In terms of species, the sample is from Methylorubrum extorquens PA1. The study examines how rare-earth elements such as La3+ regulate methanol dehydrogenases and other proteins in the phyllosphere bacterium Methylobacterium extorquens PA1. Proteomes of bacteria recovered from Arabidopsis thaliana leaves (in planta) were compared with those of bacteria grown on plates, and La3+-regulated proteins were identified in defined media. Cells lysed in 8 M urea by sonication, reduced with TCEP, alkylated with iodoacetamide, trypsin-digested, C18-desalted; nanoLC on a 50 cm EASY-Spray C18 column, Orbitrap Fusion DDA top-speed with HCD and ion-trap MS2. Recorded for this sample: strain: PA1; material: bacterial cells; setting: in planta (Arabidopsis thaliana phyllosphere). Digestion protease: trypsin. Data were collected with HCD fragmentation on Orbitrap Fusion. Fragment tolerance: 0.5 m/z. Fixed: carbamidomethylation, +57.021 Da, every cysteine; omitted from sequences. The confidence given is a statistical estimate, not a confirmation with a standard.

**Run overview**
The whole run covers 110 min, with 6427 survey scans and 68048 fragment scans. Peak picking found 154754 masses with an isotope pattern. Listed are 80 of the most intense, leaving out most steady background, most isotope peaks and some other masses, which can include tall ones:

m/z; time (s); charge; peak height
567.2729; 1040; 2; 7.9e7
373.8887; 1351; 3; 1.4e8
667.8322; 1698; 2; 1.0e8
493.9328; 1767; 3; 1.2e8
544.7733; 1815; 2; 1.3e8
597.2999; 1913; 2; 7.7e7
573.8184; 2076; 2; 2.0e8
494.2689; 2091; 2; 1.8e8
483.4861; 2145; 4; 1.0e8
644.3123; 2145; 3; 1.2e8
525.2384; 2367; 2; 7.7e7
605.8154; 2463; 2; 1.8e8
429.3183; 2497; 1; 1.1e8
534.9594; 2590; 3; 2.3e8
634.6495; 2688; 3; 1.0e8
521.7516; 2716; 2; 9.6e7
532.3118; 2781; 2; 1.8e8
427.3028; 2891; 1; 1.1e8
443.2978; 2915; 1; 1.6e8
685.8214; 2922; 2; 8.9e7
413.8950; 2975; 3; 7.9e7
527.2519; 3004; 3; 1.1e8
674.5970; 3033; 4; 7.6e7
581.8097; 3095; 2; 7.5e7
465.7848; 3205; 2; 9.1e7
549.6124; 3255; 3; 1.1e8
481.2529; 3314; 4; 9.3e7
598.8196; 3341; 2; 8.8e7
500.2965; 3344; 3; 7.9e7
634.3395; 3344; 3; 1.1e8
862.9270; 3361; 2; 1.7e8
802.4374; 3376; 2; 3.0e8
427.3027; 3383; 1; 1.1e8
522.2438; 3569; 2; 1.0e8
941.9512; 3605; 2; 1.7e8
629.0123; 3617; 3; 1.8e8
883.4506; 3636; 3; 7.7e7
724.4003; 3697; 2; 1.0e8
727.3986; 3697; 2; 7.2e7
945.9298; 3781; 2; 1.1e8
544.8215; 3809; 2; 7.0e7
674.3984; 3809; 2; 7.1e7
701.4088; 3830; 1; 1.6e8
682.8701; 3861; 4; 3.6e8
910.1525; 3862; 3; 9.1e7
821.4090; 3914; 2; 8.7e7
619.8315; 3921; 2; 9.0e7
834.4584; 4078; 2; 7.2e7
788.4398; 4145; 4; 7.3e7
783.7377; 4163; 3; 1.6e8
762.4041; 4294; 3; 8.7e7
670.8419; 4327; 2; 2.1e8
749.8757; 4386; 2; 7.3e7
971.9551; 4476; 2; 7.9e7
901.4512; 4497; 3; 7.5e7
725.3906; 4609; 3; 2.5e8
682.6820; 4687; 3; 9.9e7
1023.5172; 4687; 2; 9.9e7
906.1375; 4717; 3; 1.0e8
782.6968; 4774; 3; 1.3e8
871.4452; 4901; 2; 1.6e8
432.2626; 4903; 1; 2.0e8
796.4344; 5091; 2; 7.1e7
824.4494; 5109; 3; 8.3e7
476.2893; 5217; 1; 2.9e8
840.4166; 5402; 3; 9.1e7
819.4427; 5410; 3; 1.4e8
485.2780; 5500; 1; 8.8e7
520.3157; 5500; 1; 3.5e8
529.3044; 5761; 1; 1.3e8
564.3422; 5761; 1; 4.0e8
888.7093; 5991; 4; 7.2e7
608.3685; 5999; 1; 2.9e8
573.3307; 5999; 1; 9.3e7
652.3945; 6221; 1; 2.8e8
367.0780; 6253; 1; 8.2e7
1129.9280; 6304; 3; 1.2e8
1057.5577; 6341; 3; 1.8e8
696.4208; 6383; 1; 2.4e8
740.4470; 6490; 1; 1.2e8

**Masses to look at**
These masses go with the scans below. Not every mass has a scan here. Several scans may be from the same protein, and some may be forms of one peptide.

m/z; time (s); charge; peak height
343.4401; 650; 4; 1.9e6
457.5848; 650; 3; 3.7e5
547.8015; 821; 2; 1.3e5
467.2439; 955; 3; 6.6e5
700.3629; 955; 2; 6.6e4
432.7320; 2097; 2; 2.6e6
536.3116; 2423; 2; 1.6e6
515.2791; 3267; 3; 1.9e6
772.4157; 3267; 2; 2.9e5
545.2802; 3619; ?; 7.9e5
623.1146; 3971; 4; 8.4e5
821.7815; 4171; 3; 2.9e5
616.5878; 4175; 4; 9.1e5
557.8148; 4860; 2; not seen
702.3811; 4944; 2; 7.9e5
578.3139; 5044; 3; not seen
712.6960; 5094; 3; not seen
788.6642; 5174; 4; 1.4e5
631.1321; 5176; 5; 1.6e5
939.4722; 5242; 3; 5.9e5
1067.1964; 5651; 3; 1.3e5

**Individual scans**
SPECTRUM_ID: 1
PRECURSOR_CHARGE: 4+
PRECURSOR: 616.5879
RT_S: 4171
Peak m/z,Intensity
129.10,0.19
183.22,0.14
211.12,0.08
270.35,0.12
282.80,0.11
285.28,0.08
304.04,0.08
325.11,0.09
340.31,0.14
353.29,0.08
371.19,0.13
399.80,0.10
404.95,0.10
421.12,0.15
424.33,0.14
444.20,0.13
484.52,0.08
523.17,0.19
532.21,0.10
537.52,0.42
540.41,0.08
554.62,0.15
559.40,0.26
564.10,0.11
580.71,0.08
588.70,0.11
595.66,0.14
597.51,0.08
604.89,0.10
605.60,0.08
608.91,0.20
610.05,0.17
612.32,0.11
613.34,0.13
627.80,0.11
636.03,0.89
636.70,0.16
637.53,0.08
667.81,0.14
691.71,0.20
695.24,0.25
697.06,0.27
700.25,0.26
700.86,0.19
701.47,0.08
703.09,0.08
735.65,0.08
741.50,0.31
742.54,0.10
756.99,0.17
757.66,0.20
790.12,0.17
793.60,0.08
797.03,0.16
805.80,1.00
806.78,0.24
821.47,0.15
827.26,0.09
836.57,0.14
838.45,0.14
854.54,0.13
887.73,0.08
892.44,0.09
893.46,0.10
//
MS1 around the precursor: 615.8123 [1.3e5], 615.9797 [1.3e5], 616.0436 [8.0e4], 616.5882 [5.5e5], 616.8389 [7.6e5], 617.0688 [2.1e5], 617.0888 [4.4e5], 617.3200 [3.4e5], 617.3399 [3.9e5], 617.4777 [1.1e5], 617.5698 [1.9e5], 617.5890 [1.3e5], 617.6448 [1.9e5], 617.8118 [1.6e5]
What each peak is: y11++ = 636.03; y13++ +IE = 756.99; y14++ +P = 805.80; y14+++ = 537.52; b3 +LKE = 371.19; b7 = 741.50; b8 +L = 854.54; b11++ +PIE = 597.51; b3-H2O = 353.29; b8-H2O = 836.57; b4-H2O or y11+++ = 424.33; b7 isotope = 742.54
Peptide: LKEAGIELPIEPEMVRPSAIDR - 0.90
Source protein: 23S rRNA (Guanosine(2251)-2'-O)-methyltransferase RlmB (rlmB, A0AAX3WI13, Methylorubrum extorquens)

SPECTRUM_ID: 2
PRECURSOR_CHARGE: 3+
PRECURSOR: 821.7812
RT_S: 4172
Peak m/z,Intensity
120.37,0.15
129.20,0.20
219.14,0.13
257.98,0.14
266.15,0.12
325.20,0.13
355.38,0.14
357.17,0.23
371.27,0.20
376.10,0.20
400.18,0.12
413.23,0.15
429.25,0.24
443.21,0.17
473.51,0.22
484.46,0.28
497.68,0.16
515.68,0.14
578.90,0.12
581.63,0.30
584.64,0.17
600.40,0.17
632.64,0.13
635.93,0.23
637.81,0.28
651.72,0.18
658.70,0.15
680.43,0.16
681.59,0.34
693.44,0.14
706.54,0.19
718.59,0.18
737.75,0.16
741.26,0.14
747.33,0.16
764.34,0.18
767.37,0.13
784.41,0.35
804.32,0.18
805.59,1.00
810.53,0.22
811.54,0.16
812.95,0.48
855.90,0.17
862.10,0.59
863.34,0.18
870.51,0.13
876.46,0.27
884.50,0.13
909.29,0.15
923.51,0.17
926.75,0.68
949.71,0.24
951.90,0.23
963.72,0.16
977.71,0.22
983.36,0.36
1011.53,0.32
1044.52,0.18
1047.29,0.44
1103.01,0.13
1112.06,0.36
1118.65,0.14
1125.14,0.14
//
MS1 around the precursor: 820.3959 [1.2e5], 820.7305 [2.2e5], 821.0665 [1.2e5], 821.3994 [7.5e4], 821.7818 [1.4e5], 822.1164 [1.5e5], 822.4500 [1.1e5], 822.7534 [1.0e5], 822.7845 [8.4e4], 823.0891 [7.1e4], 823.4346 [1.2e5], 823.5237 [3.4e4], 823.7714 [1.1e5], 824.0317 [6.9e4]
The same neutral mass as scan 1, at another charge and at about the same time. Shared peaks include that scan's b3, y11++ and y14++.
What each peak is: y9 = 1044.52; y11++ +PE = 635.93; y14++ +PIE = 805.59; y15++ +L = 862.10; y16++ +E = 926.75; y17++ +I = 983.36; y18++ +G = 1011.53; y19++ +A = 1047.29; y20++ +E = 1112.06; y21+++ +K = 784.41; b3 +LKE = 371.27
Peptide: LKEAGIELPIEPEMVRPSAIDR - 0.99
Source protein: 23S rRNA (Guanosine(2251)-2'-O)-methyltransferase RlmB (rlmB, A0AAX3WI13, Methylorubrum extorquens)

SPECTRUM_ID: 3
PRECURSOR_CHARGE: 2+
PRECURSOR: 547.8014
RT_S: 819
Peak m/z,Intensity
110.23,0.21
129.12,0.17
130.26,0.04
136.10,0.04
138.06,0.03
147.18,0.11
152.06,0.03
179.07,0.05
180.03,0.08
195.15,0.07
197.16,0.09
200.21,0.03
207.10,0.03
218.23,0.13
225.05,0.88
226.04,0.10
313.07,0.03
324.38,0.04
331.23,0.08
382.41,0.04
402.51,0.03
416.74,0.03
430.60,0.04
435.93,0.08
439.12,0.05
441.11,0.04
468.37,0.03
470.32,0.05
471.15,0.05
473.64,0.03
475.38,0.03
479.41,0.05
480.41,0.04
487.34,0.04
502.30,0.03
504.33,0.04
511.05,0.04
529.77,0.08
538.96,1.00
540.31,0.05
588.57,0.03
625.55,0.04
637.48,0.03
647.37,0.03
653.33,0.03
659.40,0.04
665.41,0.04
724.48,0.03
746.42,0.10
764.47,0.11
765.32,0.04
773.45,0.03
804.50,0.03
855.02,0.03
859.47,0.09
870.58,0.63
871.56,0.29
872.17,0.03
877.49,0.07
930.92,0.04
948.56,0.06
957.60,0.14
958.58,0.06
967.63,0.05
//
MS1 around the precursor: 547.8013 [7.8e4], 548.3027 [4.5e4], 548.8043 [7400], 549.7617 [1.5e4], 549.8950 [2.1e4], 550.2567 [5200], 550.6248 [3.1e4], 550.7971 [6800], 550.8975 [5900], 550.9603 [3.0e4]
What each peak is: y1 +K = 147.18; y2 +A = 218.23; y3 +L = 331.23; y5 +GV = 487.34; y6 +T = 588.57; y7 +A = 659.40; y8 +N = 773.45; y9 +P = 870.58; y9++ = 435.93; y10 +S = 957.60; b2 +HS = 225.05; b7 = 665.41; b8 +V = 764.47; b9 +L = 877.49; b10 +A = 948.56; y1-H2O = 129.12; y2-H2O = 200.21; b2-H2O = 207.10; b7-H2O = 647.37; b8-H2O = 746.42; b9-H2O = 859.47; a2 = 197.16; parent-H2O++ = 538.96; b8 isotope = 765.32; y9 isotope = 871.56; y10 isotope = 958.58
Peptide: HSPNATGVLAK - 0.99
Source protein: 23S rRNA (Guanosine(2251)-2'-O)-methyltransferase RlmB (rlmB, A0AAX3WI13, Methylorubrum extorquens)

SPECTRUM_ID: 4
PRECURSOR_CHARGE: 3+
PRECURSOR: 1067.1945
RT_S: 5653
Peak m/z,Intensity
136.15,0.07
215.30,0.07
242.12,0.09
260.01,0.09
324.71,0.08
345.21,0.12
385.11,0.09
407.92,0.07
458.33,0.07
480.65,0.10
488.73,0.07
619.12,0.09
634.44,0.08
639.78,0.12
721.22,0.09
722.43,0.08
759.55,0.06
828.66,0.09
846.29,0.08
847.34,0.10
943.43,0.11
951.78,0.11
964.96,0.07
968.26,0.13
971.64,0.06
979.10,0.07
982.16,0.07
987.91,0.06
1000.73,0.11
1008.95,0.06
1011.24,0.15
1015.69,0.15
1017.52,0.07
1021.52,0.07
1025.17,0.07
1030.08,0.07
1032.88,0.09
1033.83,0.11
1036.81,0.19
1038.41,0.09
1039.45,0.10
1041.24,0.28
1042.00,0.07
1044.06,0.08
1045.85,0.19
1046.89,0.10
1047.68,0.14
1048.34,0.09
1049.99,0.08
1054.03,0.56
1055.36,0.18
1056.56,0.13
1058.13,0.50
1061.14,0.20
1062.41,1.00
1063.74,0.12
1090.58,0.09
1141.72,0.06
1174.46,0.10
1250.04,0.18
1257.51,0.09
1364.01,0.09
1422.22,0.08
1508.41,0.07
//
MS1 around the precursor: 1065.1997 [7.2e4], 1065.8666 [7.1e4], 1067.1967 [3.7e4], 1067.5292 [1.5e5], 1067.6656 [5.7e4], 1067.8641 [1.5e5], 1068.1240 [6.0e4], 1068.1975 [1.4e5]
What each peak is: y9 = 1000.73; y13++ = 759.55; y18++ = 1055.36; y19++ +A = 1090.58; y25++ = 1364.01; y26+++ +T = 943.43; y28++ +GM = 1508.41; b3 +LAG = 242.12; b20++ = 1044.06; b24++ = 1257.51; y3-NH3 or a4 = 345.21; parent-H2O+++ = 1061.14; Imm-Y = 136.15
Peptide: LAGMTGTASTEADEFAEIYKLDVVDIPTNK - 0.90
Source protein: Protein translocase subunit SecA (secA, B7KUB4, Methylorubrum extorquens)

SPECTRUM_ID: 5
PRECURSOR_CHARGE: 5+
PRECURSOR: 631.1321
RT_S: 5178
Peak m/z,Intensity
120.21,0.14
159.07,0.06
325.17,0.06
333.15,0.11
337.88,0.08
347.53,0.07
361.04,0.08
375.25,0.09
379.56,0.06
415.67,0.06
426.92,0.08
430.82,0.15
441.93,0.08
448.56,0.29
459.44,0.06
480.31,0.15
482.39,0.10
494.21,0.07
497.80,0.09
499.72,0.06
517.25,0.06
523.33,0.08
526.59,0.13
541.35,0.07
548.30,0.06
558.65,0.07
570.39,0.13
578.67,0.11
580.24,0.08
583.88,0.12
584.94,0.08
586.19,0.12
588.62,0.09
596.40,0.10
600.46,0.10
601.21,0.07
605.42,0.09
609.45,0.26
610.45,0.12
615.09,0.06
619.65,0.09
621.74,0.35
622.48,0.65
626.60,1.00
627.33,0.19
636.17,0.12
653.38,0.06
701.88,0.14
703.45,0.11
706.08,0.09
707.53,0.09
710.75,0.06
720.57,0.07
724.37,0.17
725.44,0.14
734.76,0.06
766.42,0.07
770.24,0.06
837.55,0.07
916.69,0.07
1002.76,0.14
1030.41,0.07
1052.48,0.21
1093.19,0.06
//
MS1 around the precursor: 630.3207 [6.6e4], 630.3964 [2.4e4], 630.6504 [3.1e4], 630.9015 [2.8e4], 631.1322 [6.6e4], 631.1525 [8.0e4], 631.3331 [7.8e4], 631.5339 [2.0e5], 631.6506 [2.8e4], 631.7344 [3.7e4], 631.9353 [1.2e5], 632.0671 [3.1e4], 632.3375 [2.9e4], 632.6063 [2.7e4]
What each peak is: y3 +TGR = 333.15; y4 +F = 480.31; y5 +E = 609.45; y6 +D = 724.37; y7 +I = 837.55; b5 = 570.39; b17++ = 1002.76; b18++ +V = 1052.48; b7-H2O = 766.42; Imm-F = 120.21; y5 isotope = 610.45
Peptide: AHTLFTLDKDYIVKNDEVVIIDEFTGR - 0.90
Source protein: Protein translocase subunit SecA (secA, B7KUB4, Methylorubrum extorquens)

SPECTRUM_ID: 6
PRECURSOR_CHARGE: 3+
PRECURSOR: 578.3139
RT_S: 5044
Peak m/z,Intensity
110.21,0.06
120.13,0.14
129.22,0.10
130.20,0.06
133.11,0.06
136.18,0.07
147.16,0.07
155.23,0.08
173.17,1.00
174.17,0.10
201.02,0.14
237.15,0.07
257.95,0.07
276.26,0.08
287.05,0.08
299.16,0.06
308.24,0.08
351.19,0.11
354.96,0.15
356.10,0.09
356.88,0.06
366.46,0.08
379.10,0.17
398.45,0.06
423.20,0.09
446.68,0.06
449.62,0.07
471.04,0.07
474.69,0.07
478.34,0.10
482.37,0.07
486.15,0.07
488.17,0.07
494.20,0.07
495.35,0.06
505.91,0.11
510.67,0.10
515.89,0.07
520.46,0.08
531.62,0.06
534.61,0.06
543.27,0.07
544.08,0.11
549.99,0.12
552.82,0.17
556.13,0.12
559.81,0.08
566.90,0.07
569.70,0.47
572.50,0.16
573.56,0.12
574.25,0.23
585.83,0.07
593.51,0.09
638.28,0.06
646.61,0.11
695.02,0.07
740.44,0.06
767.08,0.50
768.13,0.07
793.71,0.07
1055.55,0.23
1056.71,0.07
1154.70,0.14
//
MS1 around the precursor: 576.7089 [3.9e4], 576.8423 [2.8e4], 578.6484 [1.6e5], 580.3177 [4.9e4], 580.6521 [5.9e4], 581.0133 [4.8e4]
What each peak is: y1 +K = 147.16; y2 +E = 276.26; y3 +F = 423.20; y4 +A = 494.20; y5 +V = 593.51; y9 = 1055.55; y10 +V = 1154.70; y11++ +H = 646.61; y14++ +GAI = 767.08; b2 +SI = 201.02; b9++ = 471.04; a2 = 173.17; parent-H2O+++ = 572.50; Imm-H = 110.21; Imm-F = 120.13; y9 isotope = 1056.71
Peptide: SIGAIHVFDSIVAFEK - 0.99
Source protein: Class I SAM-dependent methyltransferase (TK0001_0050, A0A2N9AHJ0, Methylorubrum extorquens)

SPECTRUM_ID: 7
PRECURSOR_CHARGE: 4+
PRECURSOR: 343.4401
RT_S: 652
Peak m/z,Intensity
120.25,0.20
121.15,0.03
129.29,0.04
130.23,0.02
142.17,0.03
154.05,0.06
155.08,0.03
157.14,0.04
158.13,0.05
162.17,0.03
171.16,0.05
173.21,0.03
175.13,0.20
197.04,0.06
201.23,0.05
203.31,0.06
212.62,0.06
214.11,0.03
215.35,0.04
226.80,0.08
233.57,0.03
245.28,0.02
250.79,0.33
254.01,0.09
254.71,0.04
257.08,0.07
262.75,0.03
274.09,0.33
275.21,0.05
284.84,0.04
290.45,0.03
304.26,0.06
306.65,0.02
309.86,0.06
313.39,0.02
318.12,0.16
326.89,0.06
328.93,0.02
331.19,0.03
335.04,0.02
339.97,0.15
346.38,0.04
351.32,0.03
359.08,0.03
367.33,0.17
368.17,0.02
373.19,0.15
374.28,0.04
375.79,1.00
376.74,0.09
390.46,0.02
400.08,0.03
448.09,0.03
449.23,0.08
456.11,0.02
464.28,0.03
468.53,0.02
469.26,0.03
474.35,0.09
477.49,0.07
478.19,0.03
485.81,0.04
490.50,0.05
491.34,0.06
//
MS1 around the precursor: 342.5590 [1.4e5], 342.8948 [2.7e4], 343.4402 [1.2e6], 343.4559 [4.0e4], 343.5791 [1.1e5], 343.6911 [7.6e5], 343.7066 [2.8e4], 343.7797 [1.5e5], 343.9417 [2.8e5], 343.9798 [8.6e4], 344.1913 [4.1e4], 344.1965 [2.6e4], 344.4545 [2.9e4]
What each peak is: y1 +R = 175.13; y2 +V = 274.09; y3 +V = 373.19; y4 +T = 474.35; b2 +RG = 214.11; b4++ +HR = 254.01; b5++ +Q = 318.12; b6++ +D = 375.79; b6+++ = 250.79; Imm-F = 120.25; y3 isotope = 374.28
Peptide: RGHRQDFTVVR - 0.99
Source protein: Large ribosomal subunit protein bL21 (rplU, A9VYM8, Methylorubrum extorquens)

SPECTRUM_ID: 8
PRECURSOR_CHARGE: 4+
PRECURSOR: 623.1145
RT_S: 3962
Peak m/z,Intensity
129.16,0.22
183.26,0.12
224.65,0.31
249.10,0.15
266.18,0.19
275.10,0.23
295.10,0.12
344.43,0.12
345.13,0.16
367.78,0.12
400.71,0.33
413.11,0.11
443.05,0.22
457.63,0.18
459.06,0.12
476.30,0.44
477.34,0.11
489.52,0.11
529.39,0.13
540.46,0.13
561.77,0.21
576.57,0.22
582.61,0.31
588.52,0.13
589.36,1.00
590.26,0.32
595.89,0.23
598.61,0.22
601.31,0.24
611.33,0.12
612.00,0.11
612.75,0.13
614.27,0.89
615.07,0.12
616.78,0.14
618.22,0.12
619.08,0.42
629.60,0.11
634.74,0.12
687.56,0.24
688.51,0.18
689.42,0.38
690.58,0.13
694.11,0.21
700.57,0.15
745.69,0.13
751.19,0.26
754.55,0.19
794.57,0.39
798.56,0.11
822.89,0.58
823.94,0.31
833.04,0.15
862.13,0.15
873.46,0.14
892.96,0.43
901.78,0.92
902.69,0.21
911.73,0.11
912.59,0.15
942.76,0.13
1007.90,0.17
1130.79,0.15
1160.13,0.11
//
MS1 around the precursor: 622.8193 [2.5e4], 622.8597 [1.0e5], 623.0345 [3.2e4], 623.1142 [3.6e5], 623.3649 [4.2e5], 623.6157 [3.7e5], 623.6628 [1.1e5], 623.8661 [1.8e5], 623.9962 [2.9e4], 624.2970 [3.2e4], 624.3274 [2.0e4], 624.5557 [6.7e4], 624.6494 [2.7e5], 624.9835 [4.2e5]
What each peak is: y2 +KK = 275.10; y6 = 687.56; y6++ = 344.43; y7++ +I = 400.71; y11++ = 629.60; y12++ +E = 694.11; y15++ +GSI = 822.89; y16++ +T = 873.46; y16+++ = 582.61; y17++ +G = 901.78; y18+++ +V = 634.74; y19++ +L = 1007.90; b2 +HQ = 266.18; b4 +PI = 476.30; b5 +L = 589.36; b5++ = 295.10; b12++ = 616.78; y1-H2O = 129.16; b2-NH3 = 249.10; b3-H2O or b6++ = 345.13; b4 isotope = 477.34; b5 isotope = 590.26
Peptide: HQPILVGTGSIEKSELIGELLKK - 0.99
Source protein: Protein translocase subunit SecA (secA, B7KUB4, Methylorubrum extorquens)

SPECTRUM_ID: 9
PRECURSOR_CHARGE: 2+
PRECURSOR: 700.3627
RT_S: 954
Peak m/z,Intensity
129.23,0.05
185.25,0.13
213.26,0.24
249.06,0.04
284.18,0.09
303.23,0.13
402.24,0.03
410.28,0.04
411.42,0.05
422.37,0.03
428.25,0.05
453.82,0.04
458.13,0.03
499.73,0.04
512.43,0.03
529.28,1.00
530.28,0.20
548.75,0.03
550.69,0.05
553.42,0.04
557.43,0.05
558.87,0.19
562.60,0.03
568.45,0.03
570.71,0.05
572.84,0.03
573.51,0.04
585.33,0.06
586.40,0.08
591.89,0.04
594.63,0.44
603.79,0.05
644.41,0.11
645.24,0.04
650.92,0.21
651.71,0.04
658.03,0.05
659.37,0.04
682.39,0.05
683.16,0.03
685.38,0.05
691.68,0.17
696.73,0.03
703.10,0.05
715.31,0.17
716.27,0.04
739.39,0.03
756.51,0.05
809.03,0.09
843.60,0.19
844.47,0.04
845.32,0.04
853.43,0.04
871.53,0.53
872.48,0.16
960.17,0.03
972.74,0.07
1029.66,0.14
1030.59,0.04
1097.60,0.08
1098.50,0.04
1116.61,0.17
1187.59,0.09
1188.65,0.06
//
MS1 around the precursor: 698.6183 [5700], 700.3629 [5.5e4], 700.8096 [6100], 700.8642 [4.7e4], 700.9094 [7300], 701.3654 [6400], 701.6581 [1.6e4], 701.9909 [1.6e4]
What each peak is: y3 +AGR = 303.23; y5 +PE = 529.28; y6 +D = 644.41; y7 +A = 715.31; y8 +K = 843.60; y8++ = 422.37; y10 +GE = 1029.66; y11 +S = 1116.61; y11++ = 558.87; y12 +A = 1187.59; y12++ = 594.63; y13++ +L = 650.92; b2 +VL = 213.26; b3 +A = 284.18; b5 +SG = 428.25; b6 +E = 557.43; b7 +K = 685.38; b8 +A = 756.51; b9 +D = 871.53; b11 +PE = 1097.60; b5-H2O = 410.28; b8-NH3 = 739.39; b9-H2O = 853.43; a2 = 185.25; parent-H2O++ = 691.68; y5 isotope = 530.28; y6 isotope = 645.24; y7 isotope = 716.27; y8 isotope = 844.47; b9 isotope = 872.48; y10 isotope = 1030.59; y12 isotope = 1188.65
Peptide: VLASGEKADPEAGR - 0.99
Source protein: Protein translocase subunit SecA (secA, B7KUB4, Methylorubrum extorquens)

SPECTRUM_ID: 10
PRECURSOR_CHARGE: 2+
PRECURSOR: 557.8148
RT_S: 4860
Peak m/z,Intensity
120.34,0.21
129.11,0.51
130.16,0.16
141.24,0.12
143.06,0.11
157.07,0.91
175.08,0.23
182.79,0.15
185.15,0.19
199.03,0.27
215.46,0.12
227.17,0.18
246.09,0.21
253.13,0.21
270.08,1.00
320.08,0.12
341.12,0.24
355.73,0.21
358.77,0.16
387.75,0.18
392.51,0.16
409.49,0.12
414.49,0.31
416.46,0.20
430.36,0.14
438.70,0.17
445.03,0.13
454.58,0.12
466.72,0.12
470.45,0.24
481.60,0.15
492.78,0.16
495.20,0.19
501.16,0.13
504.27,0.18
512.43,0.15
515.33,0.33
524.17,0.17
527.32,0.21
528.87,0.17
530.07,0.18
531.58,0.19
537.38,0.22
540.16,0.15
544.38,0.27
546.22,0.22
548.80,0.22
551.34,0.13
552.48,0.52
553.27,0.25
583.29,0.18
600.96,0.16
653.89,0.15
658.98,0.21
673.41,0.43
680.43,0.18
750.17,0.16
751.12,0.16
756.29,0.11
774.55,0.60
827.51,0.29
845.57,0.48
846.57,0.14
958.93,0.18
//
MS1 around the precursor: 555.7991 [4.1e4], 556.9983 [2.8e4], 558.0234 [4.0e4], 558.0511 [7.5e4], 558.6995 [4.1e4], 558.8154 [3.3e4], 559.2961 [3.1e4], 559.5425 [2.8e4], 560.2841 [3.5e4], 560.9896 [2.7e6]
What each peak is: y1 +R = 175.08; y2 +A = 246.09; y4 +AL = 430.36; y5 +N = 544.38; y6 +E = 673.41; y7 +T = 774.55; y7++ = 387.75; y8 +A = 845.57; b1 +[Carbamyl]-L = 157.07; b2 +L = 270.08; b3 +A = 341.12; b7 = 756.29; a1 = 129.11; parent-H2O++ = 548.80; y8 isotope = 846.57
Peptide: [Carbamyl]-LLATENALAR - 0.90
Source protein: 23S rRNA (Guanosine(2251)-2'-O)-methyltransferase RlmB (rlmB, A0AAX3WI13, Methylorubrum extorquens)

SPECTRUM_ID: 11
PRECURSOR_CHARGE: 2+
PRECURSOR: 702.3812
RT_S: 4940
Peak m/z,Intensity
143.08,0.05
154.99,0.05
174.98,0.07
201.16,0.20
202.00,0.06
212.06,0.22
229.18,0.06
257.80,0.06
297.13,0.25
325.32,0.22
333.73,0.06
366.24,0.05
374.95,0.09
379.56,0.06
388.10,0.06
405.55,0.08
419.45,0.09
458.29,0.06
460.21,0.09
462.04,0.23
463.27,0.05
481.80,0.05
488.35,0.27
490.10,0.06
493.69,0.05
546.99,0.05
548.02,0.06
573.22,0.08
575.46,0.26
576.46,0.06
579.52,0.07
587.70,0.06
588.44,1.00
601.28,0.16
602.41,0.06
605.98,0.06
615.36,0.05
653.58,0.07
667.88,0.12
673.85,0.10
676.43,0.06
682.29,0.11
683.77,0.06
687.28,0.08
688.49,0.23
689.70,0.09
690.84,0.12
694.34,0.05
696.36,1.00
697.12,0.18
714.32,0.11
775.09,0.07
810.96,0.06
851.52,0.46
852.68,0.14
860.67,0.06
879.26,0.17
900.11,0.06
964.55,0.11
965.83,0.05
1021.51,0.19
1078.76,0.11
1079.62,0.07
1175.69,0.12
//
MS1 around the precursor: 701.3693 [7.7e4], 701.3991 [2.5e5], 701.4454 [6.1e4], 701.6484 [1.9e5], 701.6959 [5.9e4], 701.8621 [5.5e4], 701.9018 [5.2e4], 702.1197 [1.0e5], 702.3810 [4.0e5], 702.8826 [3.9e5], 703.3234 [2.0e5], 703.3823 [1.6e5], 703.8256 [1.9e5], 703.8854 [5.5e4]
What each peak is: y1 +R = 174.98; y4 +GTE = 462.04; y5 +I = 575.46; y6 +I = 688.49; y7 +Y = 851.52; y8 +L = 964.55; y9 +G = 1021.51; y10 +G = 1078.76; y11 +P = 1175.69; y11++ = 588.44; b2 +DL = 229.18; a2 = 201.16; y5 isotope = 576.46; y7 isotope = 852.68; y10 isotope = 1079.62
Peptide: DLPGGLYIIGTER - 0.99
Source protein: Protein translocase subunit SecA (secA, B7KUB4, Methylorubrum extorquens)

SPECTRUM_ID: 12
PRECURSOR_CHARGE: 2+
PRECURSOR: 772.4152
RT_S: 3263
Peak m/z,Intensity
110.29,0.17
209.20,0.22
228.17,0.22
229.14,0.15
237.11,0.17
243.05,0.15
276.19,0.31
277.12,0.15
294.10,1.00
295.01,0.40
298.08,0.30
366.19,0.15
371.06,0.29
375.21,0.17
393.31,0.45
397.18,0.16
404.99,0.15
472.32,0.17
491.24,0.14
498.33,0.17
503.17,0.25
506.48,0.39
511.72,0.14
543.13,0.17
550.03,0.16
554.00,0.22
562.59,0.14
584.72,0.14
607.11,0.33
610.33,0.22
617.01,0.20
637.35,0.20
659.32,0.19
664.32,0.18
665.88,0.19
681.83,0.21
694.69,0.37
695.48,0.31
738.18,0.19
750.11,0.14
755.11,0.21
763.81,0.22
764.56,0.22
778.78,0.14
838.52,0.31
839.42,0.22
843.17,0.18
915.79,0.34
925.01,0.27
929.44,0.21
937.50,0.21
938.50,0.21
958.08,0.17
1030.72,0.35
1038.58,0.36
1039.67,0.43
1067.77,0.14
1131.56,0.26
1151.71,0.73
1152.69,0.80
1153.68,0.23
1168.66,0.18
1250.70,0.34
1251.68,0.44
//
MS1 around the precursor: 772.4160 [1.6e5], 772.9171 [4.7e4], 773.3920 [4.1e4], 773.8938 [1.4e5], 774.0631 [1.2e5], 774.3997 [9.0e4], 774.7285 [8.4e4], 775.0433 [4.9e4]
What each peak is: y7 = 838.52; y8 +V = 937.50; y9 +T = 1038.58; y10 +I = 1151.71; y11 +V = 1250.70; y12++ +H = 694.69; b3 +GVH = 294.10; b4 +V = 393.31; b5 +I = 506.48; b10++ = 550.03; b3-H2O = 276.19; b4-H2O = 375.21
Peptide: GVHVITVNDYLASR - 0.99
Source protein: Protein translocase subunit SecA (secA, B7KUB4, Methylorubrum extorquens)

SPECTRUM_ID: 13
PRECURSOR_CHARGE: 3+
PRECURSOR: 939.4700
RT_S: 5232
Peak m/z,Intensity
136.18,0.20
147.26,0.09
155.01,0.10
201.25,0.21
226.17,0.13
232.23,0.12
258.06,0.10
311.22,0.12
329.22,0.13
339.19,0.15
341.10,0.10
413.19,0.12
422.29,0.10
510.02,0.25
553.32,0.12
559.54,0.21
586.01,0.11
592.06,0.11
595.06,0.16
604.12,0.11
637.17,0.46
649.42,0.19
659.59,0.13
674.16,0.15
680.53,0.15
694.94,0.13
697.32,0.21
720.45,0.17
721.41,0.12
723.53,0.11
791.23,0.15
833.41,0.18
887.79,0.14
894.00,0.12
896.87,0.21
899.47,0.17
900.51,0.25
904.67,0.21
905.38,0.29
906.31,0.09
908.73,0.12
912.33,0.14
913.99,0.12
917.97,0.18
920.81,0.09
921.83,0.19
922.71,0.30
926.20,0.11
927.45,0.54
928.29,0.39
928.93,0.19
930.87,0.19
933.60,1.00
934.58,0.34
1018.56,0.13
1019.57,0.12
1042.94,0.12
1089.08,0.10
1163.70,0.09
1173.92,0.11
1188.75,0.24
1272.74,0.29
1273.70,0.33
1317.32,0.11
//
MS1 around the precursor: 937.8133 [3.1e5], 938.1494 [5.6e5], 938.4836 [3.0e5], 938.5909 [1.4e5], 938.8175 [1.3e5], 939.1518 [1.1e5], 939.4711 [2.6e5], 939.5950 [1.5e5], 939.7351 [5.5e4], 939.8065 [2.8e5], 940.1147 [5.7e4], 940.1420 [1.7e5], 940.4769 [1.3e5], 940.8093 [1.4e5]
What each peak is: y2 +GR = 232.23; y6 = 649.42; y7 +A = 720.45; y8 +I = 833.41; y13 = 1272.74; y13++ = 637.17; b7 = 905.38; b8 +I = 1018.56; b8++ = 510.02; b9++ +V = 559.54; b10 +A = 1188.75; b10++ = 595.06; b11++ +E = 659.59; b12++ +A = 694.94; b13++ +G = 723.53; parent-H2O+++ = 933.60; Imm-Y = 136.18; b7 isotope = 906.31
Peptide: FHEQEAYIVAEAGVPGAITIATNMAGR - 0.99
Source protein: Protein translocase subunit SecA (secA, B7KUB4, Methylorubrum extorquens)

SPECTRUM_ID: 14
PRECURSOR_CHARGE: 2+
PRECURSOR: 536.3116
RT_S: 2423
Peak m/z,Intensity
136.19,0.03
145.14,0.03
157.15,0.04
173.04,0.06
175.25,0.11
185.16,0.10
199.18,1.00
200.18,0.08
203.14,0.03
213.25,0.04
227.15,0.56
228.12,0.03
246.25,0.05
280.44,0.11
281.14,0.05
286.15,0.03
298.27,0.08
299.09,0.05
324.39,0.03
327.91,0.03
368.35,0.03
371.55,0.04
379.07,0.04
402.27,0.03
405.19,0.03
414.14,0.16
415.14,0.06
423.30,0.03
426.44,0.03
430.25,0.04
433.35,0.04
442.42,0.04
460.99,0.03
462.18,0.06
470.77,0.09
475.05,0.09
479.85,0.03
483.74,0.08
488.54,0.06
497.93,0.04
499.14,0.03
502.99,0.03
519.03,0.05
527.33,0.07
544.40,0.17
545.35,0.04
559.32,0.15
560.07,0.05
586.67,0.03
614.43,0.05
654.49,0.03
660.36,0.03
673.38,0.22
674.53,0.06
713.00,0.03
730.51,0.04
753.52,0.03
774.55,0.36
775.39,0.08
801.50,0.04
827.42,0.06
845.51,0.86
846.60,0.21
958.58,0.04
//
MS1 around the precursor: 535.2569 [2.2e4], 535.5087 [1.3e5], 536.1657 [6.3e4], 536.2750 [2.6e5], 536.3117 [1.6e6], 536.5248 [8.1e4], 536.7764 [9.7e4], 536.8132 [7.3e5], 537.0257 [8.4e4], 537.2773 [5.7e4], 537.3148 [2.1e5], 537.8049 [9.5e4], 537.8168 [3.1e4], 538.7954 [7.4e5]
Compared with scan 10, this peptide measures about 43.01 Da lighter. Recurring here: scan 10's y1, y2, y4, y5, y6, y7 and y8. Shifted by that mass: that scan's b2 to 227.15, b3 to 298.27.
What each peak is: y1 +R = 175.25; y2 +A = 246.25; y4 +AL = 430.25; y5 +N = 544.40; y6 +E = 673.38; y7 +T = 774.55; y8 +A = 845.51; y8++ = 423.30; y9 +L = 958.58; y9++ = 479.85; b2 +LL = 227.15; b3 +A = 298.27; y1-H2O = 157.15; y8-H2O = 827.42; y9-H2O++ = 470.77; a2 = 199.18; a6 = 614.43; y5 isotope = 545.35; y6 isotope = 674.53; y7 isotope = 775.39; y8 isotope = 846.60
Peptide: LLATENALAR - 0.99
Source protein: 23S rRNA (Guanosine(2251)-2'-O)-methyltransferase RlmB (rlmB, A0AAX3WI13, Methylorubrum extorquens)

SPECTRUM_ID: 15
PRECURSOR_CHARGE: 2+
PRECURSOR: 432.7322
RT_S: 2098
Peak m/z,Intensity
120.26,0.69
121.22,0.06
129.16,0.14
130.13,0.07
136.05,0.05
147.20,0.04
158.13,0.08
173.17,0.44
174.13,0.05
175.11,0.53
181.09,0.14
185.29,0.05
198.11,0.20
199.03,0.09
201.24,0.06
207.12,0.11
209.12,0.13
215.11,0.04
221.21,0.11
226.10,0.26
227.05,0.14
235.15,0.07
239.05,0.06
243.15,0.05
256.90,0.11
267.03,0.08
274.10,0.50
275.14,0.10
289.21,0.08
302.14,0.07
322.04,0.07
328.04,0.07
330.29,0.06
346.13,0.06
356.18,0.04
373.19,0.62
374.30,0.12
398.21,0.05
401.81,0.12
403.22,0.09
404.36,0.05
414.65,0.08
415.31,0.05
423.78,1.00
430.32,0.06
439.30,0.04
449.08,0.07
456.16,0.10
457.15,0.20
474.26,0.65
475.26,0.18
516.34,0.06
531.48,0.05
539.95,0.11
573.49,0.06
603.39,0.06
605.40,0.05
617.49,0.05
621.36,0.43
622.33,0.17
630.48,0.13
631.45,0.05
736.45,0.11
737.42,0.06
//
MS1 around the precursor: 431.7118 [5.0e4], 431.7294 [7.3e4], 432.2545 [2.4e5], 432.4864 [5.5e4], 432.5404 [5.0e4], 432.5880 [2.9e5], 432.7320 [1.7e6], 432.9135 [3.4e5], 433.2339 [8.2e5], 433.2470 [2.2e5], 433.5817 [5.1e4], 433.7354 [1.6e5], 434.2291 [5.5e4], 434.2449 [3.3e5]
Relative to scan 7, this peptide measures about 506.28 Da lighter. Shared peaks include that scan's y1, y2, y3 and y4.
What each peak is: y1 +R = 175.11; y2 +V = 274.10; y3 +V = 373.19; y4 +T = 474.26; y5 +F = 621.36; y6 +D = 736.45; y1-NH3 = 158.13; y3-NH3 = 356.18; y5-H2O = 603.39; b2-H2O = 226.10; parent-H2O++ = 423.78; y3 isotope = 374.30; y4 isotope = 475.26; y5 isotope = 622.33; y6 isotope = 737.42
Peptide: QDFTVVR - 0.99
Source protein: Large ribosomal subunit protein bL21 (rplU, A9VYM8, Methylorubrum extorquens)

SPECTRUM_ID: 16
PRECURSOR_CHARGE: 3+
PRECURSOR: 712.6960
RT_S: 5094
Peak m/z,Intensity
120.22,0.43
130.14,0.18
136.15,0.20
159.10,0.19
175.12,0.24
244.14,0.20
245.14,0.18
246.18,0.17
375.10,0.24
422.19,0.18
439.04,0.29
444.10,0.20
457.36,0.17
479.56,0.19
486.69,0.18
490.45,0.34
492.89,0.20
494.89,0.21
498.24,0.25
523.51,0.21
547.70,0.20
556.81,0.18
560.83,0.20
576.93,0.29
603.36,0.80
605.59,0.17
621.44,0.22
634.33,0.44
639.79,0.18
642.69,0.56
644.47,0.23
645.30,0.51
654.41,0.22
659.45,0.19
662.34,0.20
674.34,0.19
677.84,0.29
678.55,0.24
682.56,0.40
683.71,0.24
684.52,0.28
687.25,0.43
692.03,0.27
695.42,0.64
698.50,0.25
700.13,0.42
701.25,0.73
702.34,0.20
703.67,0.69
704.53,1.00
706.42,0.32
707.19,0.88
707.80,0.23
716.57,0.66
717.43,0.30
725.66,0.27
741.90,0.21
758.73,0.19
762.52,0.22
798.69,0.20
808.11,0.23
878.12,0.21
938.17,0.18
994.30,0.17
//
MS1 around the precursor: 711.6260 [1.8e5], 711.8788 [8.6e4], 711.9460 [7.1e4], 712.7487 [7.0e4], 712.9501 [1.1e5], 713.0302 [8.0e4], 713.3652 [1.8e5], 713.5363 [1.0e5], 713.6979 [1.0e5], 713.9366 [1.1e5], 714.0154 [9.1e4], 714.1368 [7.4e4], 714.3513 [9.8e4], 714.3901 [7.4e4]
What each peak is: y1 +R = 175.12; y4 +DEA = 490.45; y5 +I = 603.36; y6 +L = 716.57; b7 = 762.52; b12++ = 654.41; y6-H2O = 698.50; b9-H2O++ = 494.89; b14-H2O++ = 758.73; parent-H2O+++ = 707.19; Imm-F = 120.22; y6 isotope = 717.43
Peptide: GHHFAIVDEVDSILIDEAR - 0.99
Source protein: Protein translocase subunit SecA (secA, B7KUB4, Methylorubrum extorquens)

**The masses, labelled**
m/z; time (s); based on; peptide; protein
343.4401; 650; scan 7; RGHRQDFTVVR; rplU
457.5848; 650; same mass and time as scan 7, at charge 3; RGHRQDFTVVR; rplU
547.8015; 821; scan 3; HSPNATGVLAK; rlmB
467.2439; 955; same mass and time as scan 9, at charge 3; VLASGEKADPEAGR; secA
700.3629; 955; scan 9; VLASGEKADPEAGR; secA
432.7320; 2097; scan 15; QDFTVVR; rplU
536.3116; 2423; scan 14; LLATENALAR; rlmB
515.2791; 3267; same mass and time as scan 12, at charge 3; GVHVITVNDYLASR; secA
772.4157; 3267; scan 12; GVHVITVNDYLASR; secA
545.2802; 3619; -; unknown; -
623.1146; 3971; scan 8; HQPILVGTGSIEKSELIGELLKK; secA
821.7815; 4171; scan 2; LKEAGIELPIEPEMVRPSAIDR; rlmB
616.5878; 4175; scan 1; LKEAGIELPIEPEMVRPSAIDR; rlmB
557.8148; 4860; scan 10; [Carbamyl]-LLATENALAR; rlmB
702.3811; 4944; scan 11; DLPGGLYIIGTER; secA
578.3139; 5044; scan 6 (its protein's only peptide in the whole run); SIGAIHVFDSIVAFEK; Class I SAM-dependent methyltransferase (A0A2N9AHJ0) (rests on one peptide)
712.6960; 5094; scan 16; GHHFAIVDEVDSILIDEAR; secA
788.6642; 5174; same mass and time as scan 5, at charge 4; AHTLFTLDKDYIVKNDEVVIIDEFTGR; secA
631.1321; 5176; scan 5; AHTLFTLDKDYIVKNDEVVIIDEFTGR; secA
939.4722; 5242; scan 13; FHEQEAYIVAEAGVPGAITIATNMAGR; secA
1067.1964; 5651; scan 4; LAGMTGTASTEADEFAEIYKLDVVDIPTNK; secA

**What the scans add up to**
- Scans 1, 2, 3, 10 and 14: 3 peptides of 23S rRNA (Guanosine(2251)-2'-O)-methyltransferase RlmB (rlmB, A0AAX3WI13, Methylorubrum extorquens). These scans cover residues 56-87 and 152-162 of its 268 residues.
- Scans 4, 5, 8, 9, 11, 12, 13 and 16: 8 peptides of Protein translocase subunit SecA (secA, B7KUB4, Methylorubrum extorquens). These scans cover residues 125-138, 202-220, 303-329, 374-403, 436-458, 495-521, 566-579 and 582-594 of its 970 residues.
- Scans 7 and 15: 2 peptides of Large ribosomal subunit protein bL21 (rplU, A9VYM8, Methylorubrum extorquens). These scans cover residues 87-97 of its 130 residues.